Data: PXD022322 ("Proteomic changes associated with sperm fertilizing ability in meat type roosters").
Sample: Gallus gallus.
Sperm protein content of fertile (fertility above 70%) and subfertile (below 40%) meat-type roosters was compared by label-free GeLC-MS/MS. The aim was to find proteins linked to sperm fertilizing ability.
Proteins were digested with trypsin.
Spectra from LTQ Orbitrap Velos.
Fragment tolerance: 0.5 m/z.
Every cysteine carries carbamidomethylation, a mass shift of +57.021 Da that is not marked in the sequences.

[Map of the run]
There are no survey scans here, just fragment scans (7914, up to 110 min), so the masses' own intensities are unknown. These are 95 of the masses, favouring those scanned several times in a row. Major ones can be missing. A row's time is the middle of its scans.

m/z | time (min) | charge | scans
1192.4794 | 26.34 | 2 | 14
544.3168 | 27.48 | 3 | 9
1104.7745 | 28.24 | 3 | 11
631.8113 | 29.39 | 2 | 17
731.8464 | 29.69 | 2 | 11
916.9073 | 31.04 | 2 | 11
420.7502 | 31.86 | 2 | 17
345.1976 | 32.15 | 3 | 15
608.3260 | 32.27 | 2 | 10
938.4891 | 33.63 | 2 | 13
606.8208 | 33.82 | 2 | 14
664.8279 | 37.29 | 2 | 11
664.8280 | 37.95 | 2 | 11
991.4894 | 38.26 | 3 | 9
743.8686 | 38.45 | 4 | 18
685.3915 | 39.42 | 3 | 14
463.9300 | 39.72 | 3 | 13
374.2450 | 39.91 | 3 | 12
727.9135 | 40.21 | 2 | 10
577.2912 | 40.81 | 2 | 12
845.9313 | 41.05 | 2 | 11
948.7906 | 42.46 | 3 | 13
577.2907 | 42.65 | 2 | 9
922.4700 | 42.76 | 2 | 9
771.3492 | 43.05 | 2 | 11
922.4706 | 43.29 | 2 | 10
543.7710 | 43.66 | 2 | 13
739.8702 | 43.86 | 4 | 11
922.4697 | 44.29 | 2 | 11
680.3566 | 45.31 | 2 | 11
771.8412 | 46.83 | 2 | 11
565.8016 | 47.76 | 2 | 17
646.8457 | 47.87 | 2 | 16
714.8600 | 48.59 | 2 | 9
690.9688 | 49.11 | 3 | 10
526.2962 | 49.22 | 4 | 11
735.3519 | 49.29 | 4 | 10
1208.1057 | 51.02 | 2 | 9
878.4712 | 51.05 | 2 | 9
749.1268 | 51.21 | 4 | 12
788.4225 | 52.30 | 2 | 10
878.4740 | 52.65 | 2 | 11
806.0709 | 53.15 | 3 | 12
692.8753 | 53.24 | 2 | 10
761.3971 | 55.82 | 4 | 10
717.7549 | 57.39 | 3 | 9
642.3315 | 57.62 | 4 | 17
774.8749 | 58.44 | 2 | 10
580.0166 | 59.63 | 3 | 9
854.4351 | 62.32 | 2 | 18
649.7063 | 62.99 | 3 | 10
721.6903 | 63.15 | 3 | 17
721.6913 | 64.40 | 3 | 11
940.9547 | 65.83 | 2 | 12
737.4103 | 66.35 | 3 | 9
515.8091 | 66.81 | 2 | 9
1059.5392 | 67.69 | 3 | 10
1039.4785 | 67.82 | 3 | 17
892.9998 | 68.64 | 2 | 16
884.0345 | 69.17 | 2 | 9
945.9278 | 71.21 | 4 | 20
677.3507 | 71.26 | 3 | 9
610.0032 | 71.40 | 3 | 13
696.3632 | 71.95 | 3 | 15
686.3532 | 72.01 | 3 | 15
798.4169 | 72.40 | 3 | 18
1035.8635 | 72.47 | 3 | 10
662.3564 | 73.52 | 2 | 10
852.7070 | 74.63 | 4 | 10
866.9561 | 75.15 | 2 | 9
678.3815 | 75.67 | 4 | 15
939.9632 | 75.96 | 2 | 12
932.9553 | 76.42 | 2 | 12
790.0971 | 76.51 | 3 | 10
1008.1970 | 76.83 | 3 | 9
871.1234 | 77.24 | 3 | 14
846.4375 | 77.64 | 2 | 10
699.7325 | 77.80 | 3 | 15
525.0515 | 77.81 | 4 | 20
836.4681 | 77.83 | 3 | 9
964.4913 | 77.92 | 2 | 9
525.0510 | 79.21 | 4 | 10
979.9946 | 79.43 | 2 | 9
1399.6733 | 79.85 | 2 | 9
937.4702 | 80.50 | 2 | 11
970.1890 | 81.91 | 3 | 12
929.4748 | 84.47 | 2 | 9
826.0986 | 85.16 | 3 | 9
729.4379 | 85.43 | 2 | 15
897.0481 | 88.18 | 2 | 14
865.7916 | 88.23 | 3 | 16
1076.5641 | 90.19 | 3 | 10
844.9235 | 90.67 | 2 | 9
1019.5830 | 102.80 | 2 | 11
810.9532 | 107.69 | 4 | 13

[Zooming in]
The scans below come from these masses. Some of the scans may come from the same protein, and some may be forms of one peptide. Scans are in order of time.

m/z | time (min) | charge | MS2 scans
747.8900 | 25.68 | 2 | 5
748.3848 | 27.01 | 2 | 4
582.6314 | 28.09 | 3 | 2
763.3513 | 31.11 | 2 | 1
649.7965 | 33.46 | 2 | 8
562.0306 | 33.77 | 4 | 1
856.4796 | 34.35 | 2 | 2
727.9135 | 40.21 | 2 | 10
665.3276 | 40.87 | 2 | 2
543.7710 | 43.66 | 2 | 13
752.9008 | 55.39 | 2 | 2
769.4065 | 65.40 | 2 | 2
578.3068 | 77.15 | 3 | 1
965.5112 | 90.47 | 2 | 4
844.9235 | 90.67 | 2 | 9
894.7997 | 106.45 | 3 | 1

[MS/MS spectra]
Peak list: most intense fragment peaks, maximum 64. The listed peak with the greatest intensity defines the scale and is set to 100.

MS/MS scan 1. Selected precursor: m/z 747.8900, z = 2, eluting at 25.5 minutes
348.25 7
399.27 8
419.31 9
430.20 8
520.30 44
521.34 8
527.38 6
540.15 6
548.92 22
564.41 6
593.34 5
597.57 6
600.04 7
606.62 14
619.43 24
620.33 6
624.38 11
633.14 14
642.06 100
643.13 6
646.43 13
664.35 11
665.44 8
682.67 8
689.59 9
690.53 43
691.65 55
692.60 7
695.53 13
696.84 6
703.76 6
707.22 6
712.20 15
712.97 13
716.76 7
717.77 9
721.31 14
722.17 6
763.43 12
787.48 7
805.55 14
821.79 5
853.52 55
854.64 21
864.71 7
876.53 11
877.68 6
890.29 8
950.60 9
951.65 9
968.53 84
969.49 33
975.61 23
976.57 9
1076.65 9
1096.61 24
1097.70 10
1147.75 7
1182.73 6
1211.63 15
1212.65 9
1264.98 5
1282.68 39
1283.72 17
Matches:
1. IVADKDYAVTANSK, 99%
Assigned peaks:
348.25 7 y3
399.27 8 b4
419.31 9 y4
430.20 8 n/a
520.30 44 y5
521.34 8 y5 13C
527.38 6 b5
540.15 6 n/a
548.92 22 y10++
564.41 6 n/a
593.34 5 n/a
597.57 6 n/a
600.04 7 n/a
606.62 14 y11++
619.43 24 y6
620.33 6 y6 13C
624.38 11 b6-H2O
633.14 14 n/a
642.06 100 y12++
643.13 6 n/a
646.43 13 n/a
664.35 11 n/a
665.44 8 n/a
682.67 8 n/a
689.59 9 n/a
690.53 43 y7
691.65 55 y13++
692.60 7 n/a
695.53 13 n/a
696.84 6 n/a
703.76 6 n/a
707.22 6 n/a
712.20 15 n/a
712.97 13 n/a
716.76 7 n/a
717.77 9 n/a
721.31 14 n/a
722.17 6 n/a
763.43 12 n/a
787.48 7 b7-H2O
805.55 14 b7
821.79 5 n/a
853.52 55 y8
854.64 21 y8 13C
864.71 7 n/a
876.53 11 b8
877.68 6 b8 13C
890.29 8 n/a
950.60 9 y9-H2O
951.65 9 n/a
968.53 84 y9
969.49 33 y9 13C
975.61 23 b9
976.57 9 b9 13C
1076.65 9 b10
1096.61 24 y10
1097.70 10 y10 13C
1147.75 7 b11
1182.73 6 n/a
1211.63 15 y11
1212.65 9 y11 13C
1264.98 5 n/a
1282.68 39 y12
1283.72 17 y12 13C

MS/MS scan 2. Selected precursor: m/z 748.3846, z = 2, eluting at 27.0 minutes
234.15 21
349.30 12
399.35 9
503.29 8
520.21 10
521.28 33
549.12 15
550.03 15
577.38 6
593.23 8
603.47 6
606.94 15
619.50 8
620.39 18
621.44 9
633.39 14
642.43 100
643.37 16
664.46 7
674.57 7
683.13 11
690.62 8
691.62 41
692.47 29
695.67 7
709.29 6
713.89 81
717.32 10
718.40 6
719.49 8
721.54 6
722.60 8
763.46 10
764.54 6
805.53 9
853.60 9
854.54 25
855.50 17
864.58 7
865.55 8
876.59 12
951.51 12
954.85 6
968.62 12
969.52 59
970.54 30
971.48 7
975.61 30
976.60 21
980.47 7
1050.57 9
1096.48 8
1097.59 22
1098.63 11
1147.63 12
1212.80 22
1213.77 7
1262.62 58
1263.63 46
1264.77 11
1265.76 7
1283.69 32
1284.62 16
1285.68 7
Against scan 1, the neutral mass is about 0.99 Da heavier. The peaks in common include scan 1's b4, b7, b8, b9, b11 and y11++.
Matches:
1. IVADKDYAVTAN(deam)SK, 99%
Assigned peaks:
234.15 21 y2
349.30 12 y3
399.35 9 b4
503.29 8 y5-H2O
520.21 10 n/a
521.28 33 y5
549.12 15 n/a
550.03 15 n/a
577.38 6 n/a
593.23 8 n/a
603.47 6 y6-NH3
606.94 15 y11++
619.50 8 n/a
620.39 18 y6
621.44 9 y6 13C
633.39 14 y12-H2O++
642.43 100 b6
643.37 16 b6 13C
664.46 7 n/a
674.57 7 n/a
683.13 11 n/a
690.62 8 n/a
691.62 41 y7
692.47 29 n/a
695.67 7 n/a
709.29 6 n/a
713.89 81 n/a
717.32 10 n/a
718.40 6 n/a
719.49 8 n/a
721.54 6 n/a
722.60 8 n/a
763.46 10 n/a
764.54 6 n/a
805.53 9 b7
853.60 9 n/a
854.54 25 y8
855.50 17 y8 13C
864.58 7 n/a
865.55 8 n/a
876.59 12 b8
951.51 12 y9-H2O
954.85 6 n/a
968.62 12 n/a
969.52 59 y9
970.54 30 y9 13C
971.48 7 n/a
975.61 30 b9
976.60 21 b9 13C
980.47 7 n/a
1050.57 9 n/a
1096.48 8 n/a
1097.59 22 y10
1098.63 11 y10 13C
1147.63 12 b11
1212.80 22 n/a
1213.77 7 n/a
1262.62 58 b12
1263.63 46 b12 13C
1264.77 11 n/a
1265.76 7 n/a
1283.69 32 y12
1284.62 16 y12 13C
1285.68 7 n/a

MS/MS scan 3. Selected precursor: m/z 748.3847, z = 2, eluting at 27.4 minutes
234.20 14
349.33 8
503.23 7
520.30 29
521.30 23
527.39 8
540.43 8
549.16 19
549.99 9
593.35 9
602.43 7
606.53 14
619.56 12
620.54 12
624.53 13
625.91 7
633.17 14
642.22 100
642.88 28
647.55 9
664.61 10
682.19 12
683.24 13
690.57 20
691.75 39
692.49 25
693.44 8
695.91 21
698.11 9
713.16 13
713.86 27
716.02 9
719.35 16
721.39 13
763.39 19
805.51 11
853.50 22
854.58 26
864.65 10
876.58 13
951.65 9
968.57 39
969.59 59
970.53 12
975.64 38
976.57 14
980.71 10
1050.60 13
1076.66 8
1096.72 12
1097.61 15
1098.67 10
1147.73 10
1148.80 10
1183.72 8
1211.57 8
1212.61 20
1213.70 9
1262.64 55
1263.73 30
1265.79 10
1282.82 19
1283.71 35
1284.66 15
The same precursor as scan 2 and at about the same time. Recurring here: scan 2's b12, y2, y3, y5, y8, y9, y10 and y12.
Matches:
1. IVADKDYAVTAN(deam)SK, 99%
Assigned peaks:
234.20 14 y2
349.33 8 y3
503.23 7 y5-H2O
520.30 29 n/a
521.30 23 y5
527.39 8 b5
540.43 8 n/a
549.16 19 n/a
549.99 9 n/a
593.35 9 n/a
602.43 7 y6-H2O
606.53 14 n/a
619.56 12 n/a
620.54 12 n/a
624.53 13 n/a
625.91 7 n/a
633.17 14 n/a
642.22 100 y12++ or b6
642.88 28 n/a
647.55 9 n/a
664.61 10 n/a
682.19 12 n/a
683.24 13 n/a
690.57 20 n/a
691.75 39 y13++
692.49 25 n/a
693.44 8 n/a
695.91 21 n/a
698.11 9 n/a
713.16 13 n/a
713.86 27 n/a
716.02 9 n/a
719.35 16 n/a
721.39 13 n/a
763.39 19 n/a
805.51 11 b7
853.50 22 n/a
854.58 26 y8
864.65 10 n/a
876.58 13 b8
951.65 9 n/a
968.57 39 n/a
969.59 59 y9
970.53 12 y9 13C
975.64 38 b9
976.57 14 b9 13C
980.71 10 n/a
1050.60 13 n/a
1076.66 8 b10
1096.72 12 n/a
1097.61 15 y10
1098.67 10 y10 13C
1147.73 10 b11
1148.80 10 n/a
1183.72 8 n/a
1211.57 8 n/a
1212.61 20 y11
1213.70 9 y11 13C
1262.64 55 b12
1263.73 30 b12 13C
1265.79 10 n/a
1282.82 19 n/a
1283.71 35 y12
1284.66 15 y12 13C

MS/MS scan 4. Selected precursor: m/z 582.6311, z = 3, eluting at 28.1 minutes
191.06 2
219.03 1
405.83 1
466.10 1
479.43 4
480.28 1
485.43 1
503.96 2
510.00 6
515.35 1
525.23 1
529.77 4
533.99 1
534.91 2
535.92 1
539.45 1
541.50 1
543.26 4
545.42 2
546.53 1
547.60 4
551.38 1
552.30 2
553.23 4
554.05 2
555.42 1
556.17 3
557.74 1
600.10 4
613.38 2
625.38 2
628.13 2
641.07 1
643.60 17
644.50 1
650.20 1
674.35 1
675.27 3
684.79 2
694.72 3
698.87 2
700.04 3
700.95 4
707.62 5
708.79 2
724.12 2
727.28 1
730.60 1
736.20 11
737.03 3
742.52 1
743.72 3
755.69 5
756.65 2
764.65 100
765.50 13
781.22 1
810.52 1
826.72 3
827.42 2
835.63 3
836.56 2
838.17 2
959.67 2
Matches:
1. AFGGQSLQFGKGGQAHR, 99%
Assigned peaks:
191.06 2 a2
219.03 1 n/a
405.83 1 n/a
466.10 1 n/a
479.43 4 y9++
480.28 1 n/a
485.43 1 n/a
503.96 2 n/a
510.00 6 n/a
515.35 1 n/a
525.23 1 n/a
529.77 4 n/a
533.99 1 n/a
534.91 2 n/a
535.92 1 n/a
539.45 1 n/a
541.50 1 n/a
543.26 4 y10++
545.42 2 n/a
546.53 1 n/a
547.60 4 n/a
551.38 1 n/a
552.30 2 n/a
553.23 4 n/a
554.05 2 n/a
555.42 1 n/a
556.17 3 n/a
557.74 1 n/a
600.10 4 y11++
613.38 2 n/a
625.38 2 n/a
628.13 2 n/a
641.07 1 n/a
643.60 17 y12++
644.50 1 n/a
650.20 1 n/a
674.35 1 n/a
675.27 3 n/a
684.79 2 n/a
694.72 3 n/a
698.87 2 n/a
700.04 3 n/a
700.95 4 n/a
707.62 5 y13++
708.79 2 n/a
724.12 2 n/a
727.28 1 n/a
730.60 1 n/a
736.20 11 y14++
737.03 3 n/a
742.52 1 n/a
743.72 3 n/a
755.69 5 n/a
756.65 2 n/a
764.65 100 y15++
765.50 13 n/a
781.22 1 n/a
810.52 1 n/a
826.72 3 n/a
827.42 2 n/a
835.63 3 n/a
836.56 2 n/a
838.17 2 n/a
959.67 2 n/a

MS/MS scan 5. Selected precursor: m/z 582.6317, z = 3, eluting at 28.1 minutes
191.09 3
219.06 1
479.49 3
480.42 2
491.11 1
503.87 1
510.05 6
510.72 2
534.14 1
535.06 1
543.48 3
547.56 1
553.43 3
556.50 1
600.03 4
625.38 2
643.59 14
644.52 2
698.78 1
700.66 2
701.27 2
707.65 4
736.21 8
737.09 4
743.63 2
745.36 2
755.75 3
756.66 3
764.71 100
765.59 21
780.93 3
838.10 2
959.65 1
Same precursor as scan 4 and at about the same time. Recurring here: that scan's y9++, y10++, y11++, y12++, y13++ and y15++.
Matches:
1. AFGGQSLQFGKGGQAHR, 99%
Assigned peaks:
191.09 3 a2
219.06 1 n/a
479.49 3 y9++
480.42 2 n/a
491.11 1 n/a
503.87 1 n/a
510.05 6 y15+++
510.72 2 n/a
534.14 1 n/a
535.06 1 n/a
543.48 3 y10++
547.56 1 n/a
553.43 3 n/a
556.50 1 n/a
600.03 4 y11++
625.38 2 y6
643.59 14 y12++
644.52 2 n/a
698.78 1 n/a
700.66 2 n/a
701.27 2 n/a
707.65 4 y13++
736.21 8 n/a
737.09 4 n/a
743.63 2 n/a
745.36 2 n/a
755.75 3 n/a
756.66 3 n/a
764.71 100 y15++
765.59 21 n/a
780.93 3 n/a
838.10 2 n/a
959.65 1 n/a

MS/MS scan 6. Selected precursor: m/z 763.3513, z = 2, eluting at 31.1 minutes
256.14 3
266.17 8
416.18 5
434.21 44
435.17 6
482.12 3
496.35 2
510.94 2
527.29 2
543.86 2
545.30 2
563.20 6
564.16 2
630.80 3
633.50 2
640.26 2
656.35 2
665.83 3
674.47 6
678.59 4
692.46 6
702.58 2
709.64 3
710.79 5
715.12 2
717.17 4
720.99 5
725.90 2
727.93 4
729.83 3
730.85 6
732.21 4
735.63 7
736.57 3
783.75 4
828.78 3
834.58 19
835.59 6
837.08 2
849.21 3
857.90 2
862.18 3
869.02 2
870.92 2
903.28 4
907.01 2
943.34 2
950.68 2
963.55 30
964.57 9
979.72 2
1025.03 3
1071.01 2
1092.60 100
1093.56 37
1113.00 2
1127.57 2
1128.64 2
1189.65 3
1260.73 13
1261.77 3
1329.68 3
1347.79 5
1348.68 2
Matches:
1. AVVEGAHAVEEPASC, 99%
Assigned peaks:
256.14 3 n/a
266.17 8 y2
416.18 5 y4-H2O
434.21 44 y4
435.17 6 y4 13C
482.12 3 n/a
496.35 2 n/a
510.94 2 n/a
527.29 2 n/a
543.86 2 n/a
545.30 2 y5-H2O
563.20 6 y5
564.16 2 y5 13C
630.80 3 n/a
633.50 2 n/a
640.26 2 n/a
656.35 2 n/a
665.83 3 n/a
674.47 6 n/a
678.59 4 n/a
692.46 6 y6
702.58 2 n/a
709.64 3 n/a
710.79 5 n/a
715.12 2 n/a
717.17 4 n/a
720.99 5 n/a
725.90 2 n/a
727.93 4 y14++
729.83 3 n/a
730.85 6 n/a
732.21 4 n/a
735.63 7 n/a
736.57 3 n/a
783.75 4 n/a
828.78 3 n/a
834.58 19 b9
835.59 6 b9 13C
837.08 2 n/a
849.21 3 n/a
857.90 2 n/a
862.18 3 n/a
869.02 2 n/a
870.92 2 n/a
903.28 4 n/a
907.01 2 n/a
943.34 2 n/a
950.68 2 n/a
963.55 30 b10
964.57 9 b10 13C
979.72 2 n/a
1025.03 3 n/a
1071.01 2 n/a
1092.60 100 b11
1093.56 37 b11 13C
1113.00 2 n/a
1127.57 2 n/a
1128.64 2 n/a
1189.65 3 b12
1260.73 13 b13
1261.77 3 b13 13C
1329.68 3 b14-H2O
1347.79 5 b14
1348.68 2 b14 13C

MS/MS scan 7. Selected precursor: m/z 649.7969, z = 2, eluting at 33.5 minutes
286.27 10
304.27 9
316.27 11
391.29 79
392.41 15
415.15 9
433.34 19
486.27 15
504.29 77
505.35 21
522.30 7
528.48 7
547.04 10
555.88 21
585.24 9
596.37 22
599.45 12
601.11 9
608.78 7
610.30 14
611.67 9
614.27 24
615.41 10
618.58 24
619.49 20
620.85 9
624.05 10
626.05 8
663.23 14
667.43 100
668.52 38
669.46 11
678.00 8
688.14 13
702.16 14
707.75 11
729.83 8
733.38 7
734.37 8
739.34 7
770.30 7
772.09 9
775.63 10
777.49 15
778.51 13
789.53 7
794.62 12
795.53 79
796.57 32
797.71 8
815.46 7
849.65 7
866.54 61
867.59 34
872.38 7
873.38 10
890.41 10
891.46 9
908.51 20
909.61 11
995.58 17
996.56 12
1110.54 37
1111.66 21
Matches:
1. TSDEAQYLSER, 99%
Assigned peaks:
286.27 10 y2-H2O or b3-H2O
304.27 9 y2 or b3
316.27 11 n/a
391.29 79 y3
392.41 15 y3 13C
415.15 9 b4-H2O
433.34 19 b4
486.27 15 b5-H2O
504.29 77 b5 or y4
505.35 21 n/a
522.30 7 n/a
528.48 7 n/a
547.04 10 n/a
555.88 21 y9++
585.24 9 n/a
596.37 22 n/a
599.45 12 y10++
601.11 9 n/a
608.78 7 n/a
610.30 14 n/a
611.67 9 n/a
614.27 24 b6-H2O
615.41 10 b6-H2O 13C
618.58 24 n/a
619.49 20 n/a
620.85 9 n/a
624.05 10 n/a
626.05 8 n/a
663.23 14 n/a
667.43 100 y5
668.52 38 y5 13C
669.46 11 n/a
678.00 8 n/a
688.14 13 n/a
702.16 14 n/a
707.75 11 n/a
729.83 8 n/a
733.38 7 n/a
734.37 8 n/a
739.34 7 n/a
770.30 7 n/a
772.09 9 n/a
775.63 10 n/a
777.49 15 y6-H2O or b7-H2O
778.51 13 n/a
789.53 7 n/a
794.62 12 n/a
795.53 79 y6
796.57 32 y6 13C
797.71 8 n/a
815.46 7 n/a
849.65 7 y7-NH3
866.54 61 y7
867.59 34 y7 13C
872.38 7 n/a
873.38 10 n/a
890.41 10 b8-H2O
891.46 9 n/a
908.51 20 b8
909.61 11 b8 13C
995.58 17 y8
996.56 12 y8 13C
1110.54 37 y9
1111.66 21 y9 13C

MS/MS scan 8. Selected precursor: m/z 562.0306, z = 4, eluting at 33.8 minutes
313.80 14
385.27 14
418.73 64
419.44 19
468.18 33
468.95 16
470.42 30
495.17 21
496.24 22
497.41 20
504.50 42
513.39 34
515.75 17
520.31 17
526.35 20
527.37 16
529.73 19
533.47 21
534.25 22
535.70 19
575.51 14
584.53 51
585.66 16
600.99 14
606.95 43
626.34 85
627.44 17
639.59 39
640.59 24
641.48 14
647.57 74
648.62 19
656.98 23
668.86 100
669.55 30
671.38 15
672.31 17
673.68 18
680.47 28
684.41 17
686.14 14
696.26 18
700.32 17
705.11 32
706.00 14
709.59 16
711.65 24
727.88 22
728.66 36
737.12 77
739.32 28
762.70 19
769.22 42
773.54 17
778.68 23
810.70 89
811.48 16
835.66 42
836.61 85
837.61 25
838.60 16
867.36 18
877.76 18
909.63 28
Matches:
1. LKGEM(ox)M(ox)DLQHGSLFLQTHK, 99%
Assigned peaks:
313.80 14 n/a
385.27 14 y3
418.73 64 n/a
419.44 19 n/a
468.18 33 n/a
468.95 16 n/a
470.42 30 n/a
495.17 21 n/a
496.24 22 n/a
497.41 20 n/a
504.50 42 n/a
513.39 34 y4
515.75 17 n/a
520.31 17 n/a
526.35 20 n/a
527.37 16 n/a
529.73 19 n/a
533.47 21 n/a
534.25 22 n/a
535.70 19 n/a
575.51 14 b5 or y10-H2O++
584.53 51 y10++
585.66 16 n/a
600.99 14 n/a
606.95 43 y15+++
626.34 85 y5
627.44 17 y5 13C
639.59 39 n/a
640.59 24 n/a
641.48 14 n/a
647.57 74 n/a
648.62 19 n/a
656.98 23 n/a
668.86 100 y17+++
669.55 30 n/a
671.38 15 n/a
672.31 17 n/a
673.68 18 n/a
680.47 28 b12++
684.41 17 n/a
686.14 14 n/a
696.26 18 n/a
700.32 17 n/a
705.11 32 y12++
706.00 14 n/a
709.59 16 n/a
711.65 24 n/a
727.88 22 n/a
728.66 36 n/a
737.12 77 b13++
739.32 28 n/a
762.70 19 y13++
769.22 42 n/a
773.54 17 y6
778.68 23 n/a
810.70 89 b14++
811.48 16 n/a
835.66 42 n/a
836.61 85 n/a
837.61 25 n/a
838.60 16 n/a
867.36 18 n/a
877.76 18 n/a
909.63 28 y15++

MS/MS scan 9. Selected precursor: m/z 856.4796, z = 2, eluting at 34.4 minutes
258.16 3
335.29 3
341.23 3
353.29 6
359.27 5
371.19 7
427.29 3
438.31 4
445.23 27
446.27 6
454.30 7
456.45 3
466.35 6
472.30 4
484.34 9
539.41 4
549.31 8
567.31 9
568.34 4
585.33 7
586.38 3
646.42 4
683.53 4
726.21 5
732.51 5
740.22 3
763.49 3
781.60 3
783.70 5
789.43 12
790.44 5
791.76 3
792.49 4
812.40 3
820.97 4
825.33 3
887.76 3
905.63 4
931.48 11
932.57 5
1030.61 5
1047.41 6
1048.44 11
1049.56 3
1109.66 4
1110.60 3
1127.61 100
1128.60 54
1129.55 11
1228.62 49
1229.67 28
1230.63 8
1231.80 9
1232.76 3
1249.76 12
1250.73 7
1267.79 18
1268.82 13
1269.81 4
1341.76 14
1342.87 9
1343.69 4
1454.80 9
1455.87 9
Matches:
1. EKLITPVAAGSTVPSNK, 99%
Assigned peaks:
258.16 3 b2
335.29 3 n/a
341.23 3 n/a
353.29 6 b3-H2O
359.27 5 n/a
371.19 7 b3
427.29 3 n/a
438.31 4 n/a
445.23 27 y4
446.27 6 y4 13C
454.30 7 n/a
456.45 3 a4
466.35 6 b4-H2O
472.30 4 n/a
484.34 9 b4
539.41 4 n/a
549.31 8 n/a
567.31 9 b5-H2O
568.34 4 n/a
585.33 7 b5
586.38 3 b5 13C
646.42 4 n/a
683.53 4 n/a
726.21 5 n/a
732.51 5 y7
740.22 3 n/a
763.49 3 b7-H2O
781.60 3 b7
783.70 5 n/a
789.43 12 y8
790.44 5 y8 13C
791.76 3 n/a
792.49 4 n/a
812.40 3 n/a
820.97 4 n/a
825.33 3 n/a
887.76 3 n/a
905.63 4 b9-H2O
931.48 11 y10
932.57 5 y10 13C
1030.61 5 y11
1047.41 6 n/a
1048.44 11 n/a
1049.56 3 n/a
1109.66 4 y12-H2O
1110.60 3 n/a
1127.61 100 y12
1128.60 54 y12 13C
1129.55 11 n/a
1228.62 49 y13
1229.67 28 y13 13C
1230.63 8 n/a
1231.80 9 n/a
1232.76 3 n/a
1249.76 12 b13-H2O
1250.73 7 n/a
1267.79 18 b13
1268.82 13 b13 13C
1269.81 4 n/a
1341.76 14 y14
1342.87 9 y14 13C
1343.69 4 n/a
1454.80 9 y15
1455.87 9 y15 13C

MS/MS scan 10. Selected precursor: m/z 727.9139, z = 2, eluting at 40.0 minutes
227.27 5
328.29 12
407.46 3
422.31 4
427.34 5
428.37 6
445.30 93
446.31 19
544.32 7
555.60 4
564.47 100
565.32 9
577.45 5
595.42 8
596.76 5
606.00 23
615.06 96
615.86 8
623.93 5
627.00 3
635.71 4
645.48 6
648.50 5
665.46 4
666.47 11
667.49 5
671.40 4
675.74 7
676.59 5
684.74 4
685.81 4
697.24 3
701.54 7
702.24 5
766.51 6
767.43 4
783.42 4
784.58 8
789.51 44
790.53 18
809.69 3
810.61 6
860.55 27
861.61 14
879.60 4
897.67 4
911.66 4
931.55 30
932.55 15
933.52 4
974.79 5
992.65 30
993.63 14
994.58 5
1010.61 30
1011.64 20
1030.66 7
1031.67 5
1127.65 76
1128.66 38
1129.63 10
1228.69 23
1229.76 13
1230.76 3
Relative to scan 9, this peptide measures about 257.13 Da lighter. Recurring here: that scan's y4, y8, y10, y11, y12 and y13. Moved by the same mass: that scan's b4 to 227.27 (b2 here), b5 to 328.29 (b3 here), b13 to 1010.61 (b11 here).
Matches:
1. LITPVAAGSTVPSNK, 99%
Assigned peaks:
227.27 5 b2
328.29 12 b3
407.46 3 b4-H2O
422.31 4 n/a
427.34 5 y4-H2O
428.37 6 n/a
445.30 93 y4
446.31 19 y4 13C
544.32 7 y5
555.60 4 n/a
564.47 100 y12++
565.32 9 n/a
577.45 5 b6-H2O
595.42 8 b6
596.76 5 n/a
606.00 23 y13-H2O++
615.06 96 y13++
615.86 8 n/a
623.93 5 n/a
627.00 3 n/a
635.71 4 n/a
645.48 6 y6
648.50 5 b7-H2O
665.46 4 n/a
666.47 11 b7
667.49 5 b7 13C
671.40 4 y14++
675.74 7 n/a
676.59 5 n/a
684.74 4 n/a
685.81 4 n/a
697.24 3 n/a
701.54 7 n/a
702.24 5 n/a
766.51 6 n/a
767.43 4 n/a
783.42 4 n/a
784.58 8 n/a
789.51 44 y8
790.53 18 y8 13C
809.69 3 n/a
810.61 6 b9
860.55 27 y9
861.61 14 y9 13C
879.60 4 n/a
897.67 4 n/a
911.66 4 b10
931.55 30 y10
932.55 15 y10 13C
933.52 4 n/a
974.79 5 n/a
992.65 30 b11-H2O
993.63 14 b11-H2O 13C
994.58 5 n/a
1010.61 30 b11
1011.64 20 b11 13C
1030.66 7 y11
1031.67 5 y11 13C
1127.65 76 y12
1128.66 38 y12 13C
1129.63 10 n/a
1228.69 23 y13
1229.76 13 y13 13C
1230.76 3 n/a

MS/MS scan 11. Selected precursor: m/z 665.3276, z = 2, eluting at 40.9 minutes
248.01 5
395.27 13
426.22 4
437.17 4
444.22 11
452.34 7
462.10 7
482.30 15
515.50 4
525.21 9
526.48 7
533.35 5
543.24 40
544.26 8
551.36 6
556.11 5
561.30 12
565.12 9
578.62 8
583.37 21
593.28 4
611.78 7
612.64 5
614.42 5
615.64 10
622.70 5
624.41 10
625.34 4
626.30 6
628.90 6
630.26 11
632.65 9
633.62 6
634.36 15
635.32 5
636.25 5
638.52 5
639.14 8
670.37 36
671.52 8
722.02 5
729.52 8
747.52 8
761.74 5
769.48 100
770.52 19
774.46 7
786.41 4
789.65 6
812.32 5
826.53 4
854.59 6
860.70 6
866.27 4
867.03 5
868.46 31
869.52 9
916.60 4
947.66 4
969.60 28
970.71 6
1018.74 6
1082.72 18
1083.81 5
Matches:
1. SCLTVVSTSGYR, 99%
Assigned peaks:
248.01 5 n/a
395.27 13 y3
426.22 4 n/a
437.17 4 n/a
444.22 11 b4-H2O
452.34 7 n/a
462.10 7 n/a
482.30 15 y4
515.50 4 n/a
525.21 9 n/a
526.48 7 n/a
533.35 5 a5
543.24 40 b5-H2O
544.26 8 n/a
551.36 6 n/a
556.11 5 n/a
561.30 12 b5
565.12 9 n/a
578.62 8 n/a
583.37 21 y5
593.28 4 n/a
611.78 7 n/a
612.64 5 n/a
614.42 5 n/a
615.64 10 n/a
622.70 5 n/a
624.41 10 n/a
625.34 4 n/a
626.30 6 n/a
628.90 6 n/a
630.26 11 n/a
632.65 9 n/a
633.62 6 n/a
634.36 15 n/a
635.32 5 n/a
636.25 5 n/a
638.52 5 n/a
639.14 8 n/a
670.37 36 y6
671.52 8 y6 13C
722.02 5 n/a
729.52 8 b7-H2O
747.52 8 b7
761.74 5 n/a
769.48 100 y7
770.52 19 y7 13C
774.46 7 n/a
786.41 4 n/a
789.65 6 n/a
812.32 5 n/a
826.53 4 n/a
854.59 6 n/a
860.70 6 n/a
866.27 4 n/a
867.03 5 n/a
868.46 31 y8
869.52 9 y8 13C
916.60 4 n/a
947.66 4 n/a
969.60 28 y9
970.71 6 y9 13C
1018.74 6 n/a
1082.72 18 y10
1083.81 5 y10 13C

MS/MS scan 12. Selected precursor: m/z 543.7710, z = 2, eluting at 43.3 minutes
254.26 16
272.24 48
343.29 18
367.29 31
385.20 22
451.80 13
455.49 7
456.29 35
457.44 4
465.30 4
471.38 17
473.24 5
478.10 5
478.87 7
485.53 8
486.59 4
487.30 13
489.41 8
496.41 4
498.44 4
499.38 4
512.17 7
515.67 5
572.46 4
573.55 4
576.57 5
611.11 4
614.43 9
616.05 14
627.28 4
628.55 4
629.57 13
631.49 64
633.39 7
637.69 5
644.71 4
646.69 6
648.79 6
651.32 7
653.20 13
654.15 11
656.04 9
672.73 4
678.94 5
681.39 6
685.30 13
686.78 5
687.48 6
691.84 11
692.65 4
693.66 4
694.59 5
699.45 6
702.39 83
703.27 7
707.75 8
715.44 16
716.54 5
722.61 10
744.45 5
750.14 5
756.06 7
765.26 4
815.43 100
Matches:
1. GGQGAGSGSGVPR, 45%
2. something else, 55%
Assigned peaks:
254.26 16 y2-H2O
272.24 48 y2
343.29 18 a5
367.29 31 n/a
385.20 22 n/a
451.80 13 n/a
455.49 7 n/a
456.29 35 n/a
457.44 4 n/a
465.30 4 n/a
471.38 17 n/a
473.24 5 n/a
478.10 5 n/a
478.87 7 n/a
485.53 8 n/a
486.59 4 n/a
487.30 13 n/a
489.41 8 n/a
496.41 4 n/a
498.44 4 n/a
499.38 4 n/a
512.17 7 n/a
515.67 5 n/a
572.46 4 n/a
573.55 4 n/a
576.57 5 n/a
611.11 4 n/a
614.43 9 n/a
616.05 14 n/a
627.28 4 n/a
628.55 4 n/a
629.57 13 n/a
631.49 64 n/a
633.39 7 n/a
637.69 5 n/a
644.71 4 n/a
646.69 6 n/a
648.79 6 n/a
651.32 7 n/a
653.20 13 n/a
654.15 11 n/a
656.04 9 n/a
672.73 4 n/a
678.94 5 n/a
681.39 6 n/a
685.30 13 n/a
686.78 5 n/a
687.48 6 n/a
691.84 11 n/a
692.65 4 n/a
693.66 4 n/a
694.59 5 n/a
699.45 6 n/a
702.39 83 n/a
703.27 7 n/a
707.75 8 n/a
715.44 16 n/a
716.54 5 n/a
722.61 10 n/a
744.45 5 n/a
750.14 5 n/a
756.06 7 n/a
765.26 4 n/a
815.43 100 b11

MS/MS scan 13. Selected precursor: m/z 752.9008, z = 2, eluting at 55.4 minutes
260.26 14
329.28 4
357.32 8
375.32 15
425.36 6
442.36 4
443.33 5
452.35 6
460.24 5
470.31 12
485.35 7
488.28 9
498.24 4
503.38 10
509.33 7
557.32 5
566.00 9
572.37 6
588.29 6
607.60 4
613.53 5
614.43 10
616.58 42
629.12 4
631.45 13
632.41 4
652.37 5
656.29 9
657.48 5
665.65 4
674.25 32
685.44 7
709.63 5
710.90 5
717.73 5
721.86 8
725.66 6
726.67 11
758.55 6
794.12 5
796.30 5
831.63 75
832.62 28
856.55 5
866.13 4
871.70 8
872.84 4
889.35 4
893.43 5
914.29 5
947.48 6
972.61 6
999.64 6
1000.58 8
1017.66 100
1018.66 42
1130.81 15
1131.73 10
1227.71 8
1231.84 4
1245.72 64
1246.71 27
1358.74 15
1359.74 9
Matches:
1. SADTLWSIQKDLK, 99%
Assigned peaks:
260.26 14 y2
329.28 4 n/a
357.32 8 n/a
375.32 15 y3 or b4
425.36 6 n/a
442.36 4 n/a
443.33 5 n/a
452.35 6 n/a
460.24 5 a5
470.31 12 b5-H2O
485.35 7 y4-H2O
488.28 9 b5
498.24 4 n/a
503.38 10 y4
509.33 7 y8++
557.32 5 n/a
566.00 9 y9++ or b10++
572.37 6 n/a
588.29 6 n/a
607.60 4 n/a
613.53 5 y5-H2O
614.43 10 y5-NH3
616.58 42 y10++
629.12 4 n/a
631.45 13 y5
632.41 4 y5 13C
652.37 5 n/a
656.29 9 b6-H2O
657.48 5 b6-H2O 13C
665.65 4 n/a
674.25 32 b6 or y11++
685.44 7 n/a
709.63 5 y12++
710.90 5 n/a
717.73 5 n/a
721.86 8 n/a
725.66 6 n/a
726.67 11 n/a
758.55 6 n/a
794.12 5 n/a
796.30 5 n/a
831.63 75 y7
832.62 28 y7 13C
856.55 5 b8-H2O
866.13 4 n/a
871.70 8 n/a
872.84 4 n/a
889.35 4 n/a
893.43 5 n/a
914.29 5 n/a
947.48 6 n/a
972.61 6 n/a
999.64 6 y8-H2O
1000.58 8 y8-NH3
1017.66 100 y8
1018.66 42 y8 13C
1130.81 15 y9
1131.73 10 y9 13C
1227.71 8 b11-H2O
1231.84 4 y10
1245.72 64 b11
1246.71 27 b11 13C
1358.74 15 b12
1359.74 9 b12 13C

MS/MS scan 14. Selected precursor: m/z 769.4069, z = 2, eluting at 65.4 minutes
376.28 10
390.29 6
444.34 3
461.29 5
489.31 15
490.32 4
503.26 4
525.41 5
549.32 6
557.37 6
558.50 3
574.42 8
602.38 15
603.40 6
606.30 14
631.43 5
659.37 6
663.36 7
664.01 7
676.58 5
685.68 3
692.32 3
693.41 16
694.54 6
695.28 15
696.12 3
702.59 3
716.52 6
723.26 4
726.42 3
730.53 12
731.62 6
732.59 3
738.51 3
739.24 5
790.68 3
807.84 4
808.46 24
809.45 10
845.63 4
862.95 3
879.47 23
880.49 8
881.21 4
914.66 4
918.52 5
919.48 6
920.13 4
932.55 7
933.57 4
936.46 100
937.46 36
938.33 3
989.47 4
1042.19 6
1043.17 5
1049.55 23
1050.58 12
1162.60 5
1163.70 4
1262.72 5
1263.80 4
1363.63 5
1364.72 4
Matches:
1. VLYLLGADSGCITR, 99%
Assigned peaks:
376.28 10 b3
390.29 6 n/a
444.34 3 n/a
461.29 5 a4
489.31 15 b4
490.32 4 b4 13C
503.26 4 n/a
525.41 5 y10++
549.32 6 y4
557.37 6 n/a
558.50 3 n/a
574.42 8 a5
602.38 15 b5
603.40 6 b5 13C
606.30 14 y5
631.43 5 a6
659.37 6 b6
663.36 7 y12++
664.01 7 n/a
676.58 5 n/a
685.68 3 n/a
692.32 3 n/a
693.41 16 y6
694.54 6 y6 13C
695.28 15 n/a
696.12 3 n/a
702.59 3 n/a
716.52 6 n/a
723.26 4 n/a
726.42 3 n/a
730.53 12 b7
731.62 6 b7 13C
732.59 3 n/a
738.51 3 n/a
739.24 5 n/a
790.68 3 n/a
807.84 4 n/a
808.46 24 y7
809.45 10 y7 13C
845.63 4 b8
862.95 3 n/a
879.47 23 y8
880.49 8 y8 13C
881.21 4 n/a
914.66 4 n/a
918.52 5 y9-H2O
919.48 6 y9-NH3
920.13 4 n/a
932.55 7 b9
933.57 4 b9 13C
936.46 100 y9
937.46 36 y9 13C
938.33 3 n/a
989.47 4 b10
1042.19 6 n/a
1043.17 5 n/a
1049.55 23 y10
1050.58 12 y10 13C
1162.60 5 y11
1163.70 4 y11 13C
1262.72 5 b12
1263.80 4 b12 13C
1363.63 5 b13
1364.72 4 b13 13C

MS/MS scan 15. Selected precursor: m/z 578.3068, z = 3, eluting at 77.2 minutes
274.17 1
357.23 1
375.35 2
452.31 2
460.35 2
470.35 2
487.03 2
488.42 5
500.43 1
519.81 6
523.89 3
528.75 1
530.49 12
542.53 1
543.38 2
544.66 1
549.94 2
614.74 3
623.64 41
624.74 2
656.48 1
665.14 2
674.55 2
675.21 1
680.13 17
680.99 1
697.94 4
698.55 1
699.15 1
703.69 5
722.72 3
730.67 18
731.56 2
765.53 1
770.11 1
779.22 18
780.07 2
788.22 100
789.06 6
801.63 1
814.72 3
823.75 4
Matches:
1. SADTLWSIQKDLKDL, 99%
Assigned peaks:
274.17 1 n/a
357.23 1 n/a
375.35 2 n/a
452.31 2 n/a
460.35 2 n/a
470.35 2 n/a
487.03 2 n/a
488.42 5 n/a
500.43 1 n/a
519.81 6 n/a
523.89 3 n/a
528.75 1 n/a
530.49 12 y9++
542.53 1 n/a
543.38 2 n/a
544.66 1 n/a
549.94 2 n/a
614.74 3 n/a
623.64 41 y10++ or b11++
624.74 2 n/a
656.48 1 n/a
665.14 2 n/a
674.55 2 n/a
675.21 1 n/a
680.13 17 y11++ or b12++
680.99 1 n/a
697.94 4 n/a
698.55 1 n/a
699.15 1 n/a
703.69 5 n/a
722.72 3 n/a
730.67 18 y12++
731.56 2 n/a
765.53 1 n/a
770.11 1 n/a
779.22 18 y13-H2O++
780.07 2 n/a
788.22 100 y13++
789.06 6 n/a
801.63 1 n/a
814.72 3 y14-H2O++
823.75 4 y14++

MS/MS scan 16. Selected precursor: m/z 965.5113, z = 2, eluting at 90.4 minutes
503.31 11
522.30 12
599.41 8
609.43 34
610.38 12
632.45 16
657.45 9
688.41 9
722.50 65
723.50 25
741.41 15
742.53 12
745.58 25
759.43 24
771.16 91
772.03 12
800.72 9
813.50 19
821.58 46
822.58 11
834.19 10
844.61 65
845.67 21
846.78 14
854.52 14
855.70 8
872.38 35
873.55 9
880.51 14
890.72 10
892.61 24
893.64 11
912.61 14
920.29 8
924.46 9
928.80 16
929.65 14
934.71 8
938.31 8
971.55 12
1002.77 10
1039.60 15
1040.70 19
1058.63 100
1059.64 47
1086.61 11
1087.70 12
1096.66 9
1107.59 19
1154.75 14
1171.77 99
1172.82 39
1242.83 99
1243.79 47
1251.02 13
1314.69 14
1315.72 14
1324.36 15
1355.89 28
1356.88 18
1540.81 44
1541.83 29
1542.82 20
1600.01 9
Matches:
1. GLCDELALVDVLEDKLK, 99%
Assigned peaks:
503.31 11 y4
522.30 12 n/a
599.41 8 n/a
609.43 34 n/a
610.38 12 n/a
632.45 16 y5
657.45 9 n/a
688.41 9 b6
722.50 65 n/a
723.50 25 n/a
741.41 15 b7-H2O
742.53 12 n/a
745.58 25 y6
759.43 24 b7
771.16 91 n/a
772.03 12 n/a
800.72 9 y14++
813.50 19 n/a
821.58 46 n/a
822.58 11 n/a
834.19 10 n/a
844.61 65 y7
845.67 21 y7 13C
846.78 14 n/a
854.52 14 b8-H2O
855.70 8 b8-H2O 13C
872.38 35 b8
873.55 9 b8 13C
880.51 14 y15++
890.72 10 n/a
892.61 24 n/a
893.64 11 n/a
912.61 14 n/a
920.29 8 n/a
924.46 9 n/a
928.80 16 n/a
929.65 14 n/a
934.71 8 n/a
938.31 8 n/a
971.55 12 b9
1002.77 10 n/a
1039.60 15 n/a
1040.70 19 y9-H2O
1058.63 100 y9
1059.64 47 y9 13C
1086.61 11 b10
1087.70 12 n/a
1096.66 9 n/a
1107.59 19 n/a
1154.75 14 y10-NH3
1171.77 99 y10
1172.82 39 y10 13C
1242.83 99 y11
1243.79 47 y11 13C
1251.02 13 n/a
1314.69 14 n/a
1315.72 14 n/a
1324.36 15 n/a
1355.89 28 y12
1356.88 18 y12 13C
1540.81 44 n/a
1541.83 29 n/a
1542.82 20 n/a
1600.01 9 y14

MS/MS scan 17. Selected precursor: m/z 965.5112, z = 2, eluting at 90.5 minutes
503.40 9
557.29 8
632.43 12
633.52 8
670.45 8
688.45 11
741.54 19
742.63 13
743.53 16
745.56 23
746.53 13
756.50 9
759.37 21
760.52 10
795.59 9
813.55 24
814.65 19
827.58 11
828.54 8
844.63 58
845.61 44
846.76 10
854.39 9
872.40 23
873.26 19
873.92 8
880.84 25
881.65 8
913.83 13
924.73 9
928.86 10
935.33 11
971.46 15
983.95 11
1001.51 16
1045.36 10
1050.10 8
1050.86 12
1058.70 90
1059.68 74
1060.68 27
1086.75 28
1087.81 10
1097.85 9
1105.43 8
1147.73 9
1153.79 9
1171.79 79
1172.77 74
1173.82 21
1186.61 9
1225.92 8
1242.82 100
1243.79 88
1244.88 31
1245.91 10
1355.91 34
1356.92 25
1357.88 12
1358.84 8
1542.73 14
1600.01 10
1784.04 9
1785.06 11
The same precursor as scan 16 and at about the same time. Recurring here: that scan's y6, y7, y9, y10, y11, y12, y14 and y15++.
Matches:
1. GLCDELALVDVLEDKLK, 99%
Assigned peaks:
503.40 9 y4
557.29 8 b5-H2O
632.43 12 y5
633.52 8 n/a
670.45 8 b6-H2O
688.45 11 b6
741.54 19 b7-H2O
742.63 13 n/a
743.53 16 n/a
745.56 23 y6
746.53 13 y6 13C
756.50 9 n/a
759.37 21 b7
760.52 10 b7 13C
795.59 9 n/a
813.55 24 n/a
814.65 19 n/a
827.58 11 y7-NH3
828.54 8 n/a
844.63 58 y7
845.61 44 n/a
846.76 10 n/a
854.39 9 b8-H2O
872.40 23 b8
873.26 19 n/a
873.92 8 n/a
880.84 25 y15++
881.65 8 n/a
913.83 13 n/a
924.73 9 n/a
928.86 10 n/a
935.33 11 n/a
971.46 15 b9
983.95 11 n/a
1001.51 16 n/a
1045.36 10 n/a
1050.10 8 n/a
1050.86 12 n/a
1058.70 90 y9
1059.68 74 y9 13C
1060.68 27 n/a
1086.75 28 n/a
1087.81 10 n/a
1097.85 9 n/a
1105.43 8 n/a
1147.73 9 n/a
1153.79 9 y10-H2O
1171.79 79 y10
1172.77 74 y10 13C
1173.82 21 n/a
1186.61 9 n/a
1225.92 8 y11-NH3
1242.82 100 y11
1243.79 88 y11 13C
1244.88 31 n/a
1245.91 10 n/a
1355.91 34 y12
1356.92 25 y12 13C
1357.88 12 n/a
1358.84 8 n/a
1542.73 14 b14
1600.01 10 y14
1784.04 9 b16
1785.06 11 b16 13C

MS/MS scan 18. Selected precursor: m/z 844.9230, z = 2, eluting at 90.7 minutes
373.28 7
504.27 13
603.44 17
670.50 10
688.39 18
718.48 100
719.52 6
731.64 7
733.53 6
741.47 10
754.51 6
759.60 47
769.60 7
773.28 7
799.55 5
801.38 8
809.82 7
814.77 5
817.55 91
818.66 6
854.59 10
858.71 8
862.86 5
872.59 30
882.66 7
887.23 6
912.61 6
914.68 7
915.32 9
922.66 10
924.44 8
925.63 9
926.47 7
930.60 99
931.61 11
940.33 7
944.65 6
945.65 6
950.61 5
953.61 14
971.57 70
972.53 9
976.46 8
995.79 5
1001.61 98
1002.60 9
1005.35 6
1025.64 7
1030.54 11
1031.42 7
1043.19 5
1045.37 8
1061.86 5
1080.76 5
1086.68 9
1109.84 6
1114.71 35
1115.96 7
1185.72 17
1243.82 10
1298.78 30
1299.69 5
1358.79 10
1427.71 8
Against scan 17, this peptide measures about 241.18 Da lighter. Shared peaks include that scan's b6, b8 and b9. Moved by the same mass: that scan's y6 to 504.27 (y4 here), y7 to 603.44 (y5 here), y9 to 817.55 (y7 here), y10 to 930.60 (y8 here), y11 to 1001.61 (y9 here).
Matches:
1. GLCDELALVDVLEDK, 99%
Assigned peaks:
373.28 7 y3-H2O
504.27 13 y4
603.44 17 y5
670.50 10 b6-H2O
688.39 18 b6
718.48 100 y6
719.52 6 y6 13C
731.64 7 n/a
733.53 6 n/a
741.47 10 b7-H2O
754.51 6 n/a
759.60 47 n/a
769.60 7 n/a
773.28 7 n/a
799.55 5 y7-H2O
801.38 8 n/a
809.82 7 n/a
814.77 5 n/a
817.55 91 y7
818.66 6 y7 13C
854.59 10 b8-H2O
858.71 8 n/a
862.86 5 n/a
872.59 30 b8
882.66 7 n/a
887.23 6 n/a
912.61 6 y8-H2O
914.68 7 n/a
915.32 9 n/a
922.66 10 n/a
924.44 8 n/a
925.63 9 n/a
926.47 7 n/a
930.60 99 y8
931.61 11 y8 13C
940.33 7 n/a
944.65 6 n/a
945.65 6 n/a
950.61 5 n/a
953.61 14 b9-H2O
971.57 70 b9
972.53 9 b9 13C
976.46 8 n/a
995.79 5 n/a
1001.61 98 y9
1002.60 9 y9 13C
1005.35 6 n/a
1025.64 7 n/a
1030.54 11 n/a
1031.42 7 n/a
1043.19 5 n/a
1045.37 8 n/a
1061.86 5 n/a
1080.76 5 n/a
1086.68 9 b10
1109.84 6 n/a
1114.71 35 y10
1115.96 7 n/a
1185.72 17 b11
1243.82 10 y11
1298.78 30 b12
1299.69 5 b12 13C
1358.79 10 y12
1427.71 8 b13

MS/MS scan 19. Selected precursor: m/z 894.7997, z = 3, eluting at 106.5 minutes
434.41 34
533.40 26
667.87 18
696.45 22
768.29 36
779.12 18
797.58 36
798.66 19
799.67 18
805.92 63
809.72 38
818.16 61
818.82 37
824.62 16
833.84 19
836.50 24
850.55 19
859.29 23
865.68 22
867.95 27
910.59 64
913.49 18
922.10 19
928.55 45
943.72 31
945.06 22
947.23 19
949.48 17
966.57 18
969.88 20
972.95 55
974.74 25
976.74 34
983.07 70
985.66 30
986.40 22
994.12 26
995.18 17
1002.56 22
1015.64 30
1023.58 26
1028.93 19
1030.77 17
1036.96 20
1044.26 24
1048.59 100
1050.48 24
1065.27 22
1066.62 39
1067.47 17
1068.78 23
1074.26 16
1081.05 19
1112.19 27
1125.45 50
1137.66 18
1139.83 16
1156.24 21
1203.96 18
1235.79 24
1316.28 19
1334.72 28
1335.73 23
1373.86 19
Matches:
1. YSPNCTILVVSNPVDILTYVTWK, 99%
Assigned peaks:
434.41 34 y3
533.40 26 y4
667.87 18 y11++
696.45 22 y5
768.29 36 y13++
779.12 18 n/a
797.58 36 y6
798.66 19 y6 13C
799.67 18 n/a
805.92 63 n/a
809.72 38 n/a
818.16 61 y14++
818.82 37 n/a
824.62 16 n/a
833.84 19 n/a
836.50 24 b7
850.55 19 n/a
859.29 23 n/a
865.68 22 n/a
867.95 27 y15++
910.59 64 y7
913.49 18 n/a
922.10 19 n/a
928.55 45 n/a
943.72 31 b17++
945.06 22 n/a
947.23 19 n/a
949.48 17 b8
966.57 18 n/a
969.88 20 n/a
972.95 55 n/a
974.74 25 n/a
976.74 34 n/a
983.07 70 n/a
985.66 30 n/a
986.40 22 n/a
994.12 26 b18++
995.18 17 n/a
1002.56 22 n/a
1015.64 30 n/a
1023.58 26 y8
1028.93 19 n/a
1030.77 17 n/a
1036.96 20 n/a
1044.26 24 n/a
1048.59 100 b9
1050.48 24 n/a
1065.27 22 n/a
1066.62 39 b19-H2O++
1067.47 17 n/a
1068.78 23 n/a
1074.26 16 n/a
1081.05 19 n/a
1112.19 27 n/a
1125.45 50 b20++
1137.66 18 n/a
1139.83 16 n/a
1156.24 21 n/a
1203.96 18 n/a
1235.79 24 n/a
1316.28 19 n/a
1334.72 28 y11
1335.73 23 y11 13C
1373.86 19 n/a

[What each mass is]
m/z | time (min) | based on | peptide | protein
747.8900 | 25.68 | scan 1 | IVADKDYAVTANSK | LDHB
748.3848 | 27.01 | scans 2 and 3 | IVADKDYAVTAN(deam)SK | LDHB
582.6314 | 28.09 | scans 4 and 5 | AFGGQSLQFGKGGQAHR | SDHA
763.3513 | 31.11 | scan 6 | AVVEGAHAVEEPASC | NDUFS1
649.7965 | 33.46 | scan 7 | TSDEAQYLSER | AK9
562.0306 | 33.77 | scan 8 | LKGEM(ox)M(ox)DLQHGSLFLQTHK | LDHB
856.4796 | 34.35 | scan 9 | EKLITPVAAGSTVPSNK | LDHB
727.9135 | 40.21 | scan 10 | LITPVAAGSTVPSNK | LDHB
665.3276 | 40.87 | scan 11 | SCLTVVSTSGYR | PIGR
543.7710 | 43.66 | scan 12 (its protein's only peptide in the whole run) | GGQGAGSGSGVPR (only a guess) | Uncharacterized protein (A0A8V0ZGD1), if the peptide is right (rests on one peptide)
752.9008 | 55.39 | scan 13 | SADTLWSIQKDLK | LDHB
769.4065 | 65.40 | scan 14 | VLYLLGADSGCITR | NDUFS1
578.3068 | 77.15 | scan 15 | SADTLWSIQKDLKDL | LDHB
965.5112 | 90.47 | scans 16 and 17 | GLCDELALVDVLEDKLK | LDHB
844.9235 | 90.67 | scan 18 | GLCDELALVDVLEDK | LDHB
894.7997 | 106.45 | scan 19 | YSPNCTILVVSNPVDILTYVTWK | LDHB

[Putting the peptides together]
- Scans 1, 2, 3, 8, 9, 10, 13, 15, 16, 17, 18 and 19: 9 peptides of L-lactate dehydrogenase B chain (LDHB, P00337). These scans cover residues 6-22, 43-90, 127-149 and 319-333 of its 333 residues.
- Scans 6 and 14: 2 peptides of NADH-ubiquinone oxidoreductase 75 kDa subunit, mitochondrial (NDUFS1, A0A8V1AA37). These scans cover residues 602-615 and 771-785 of its 785 residues.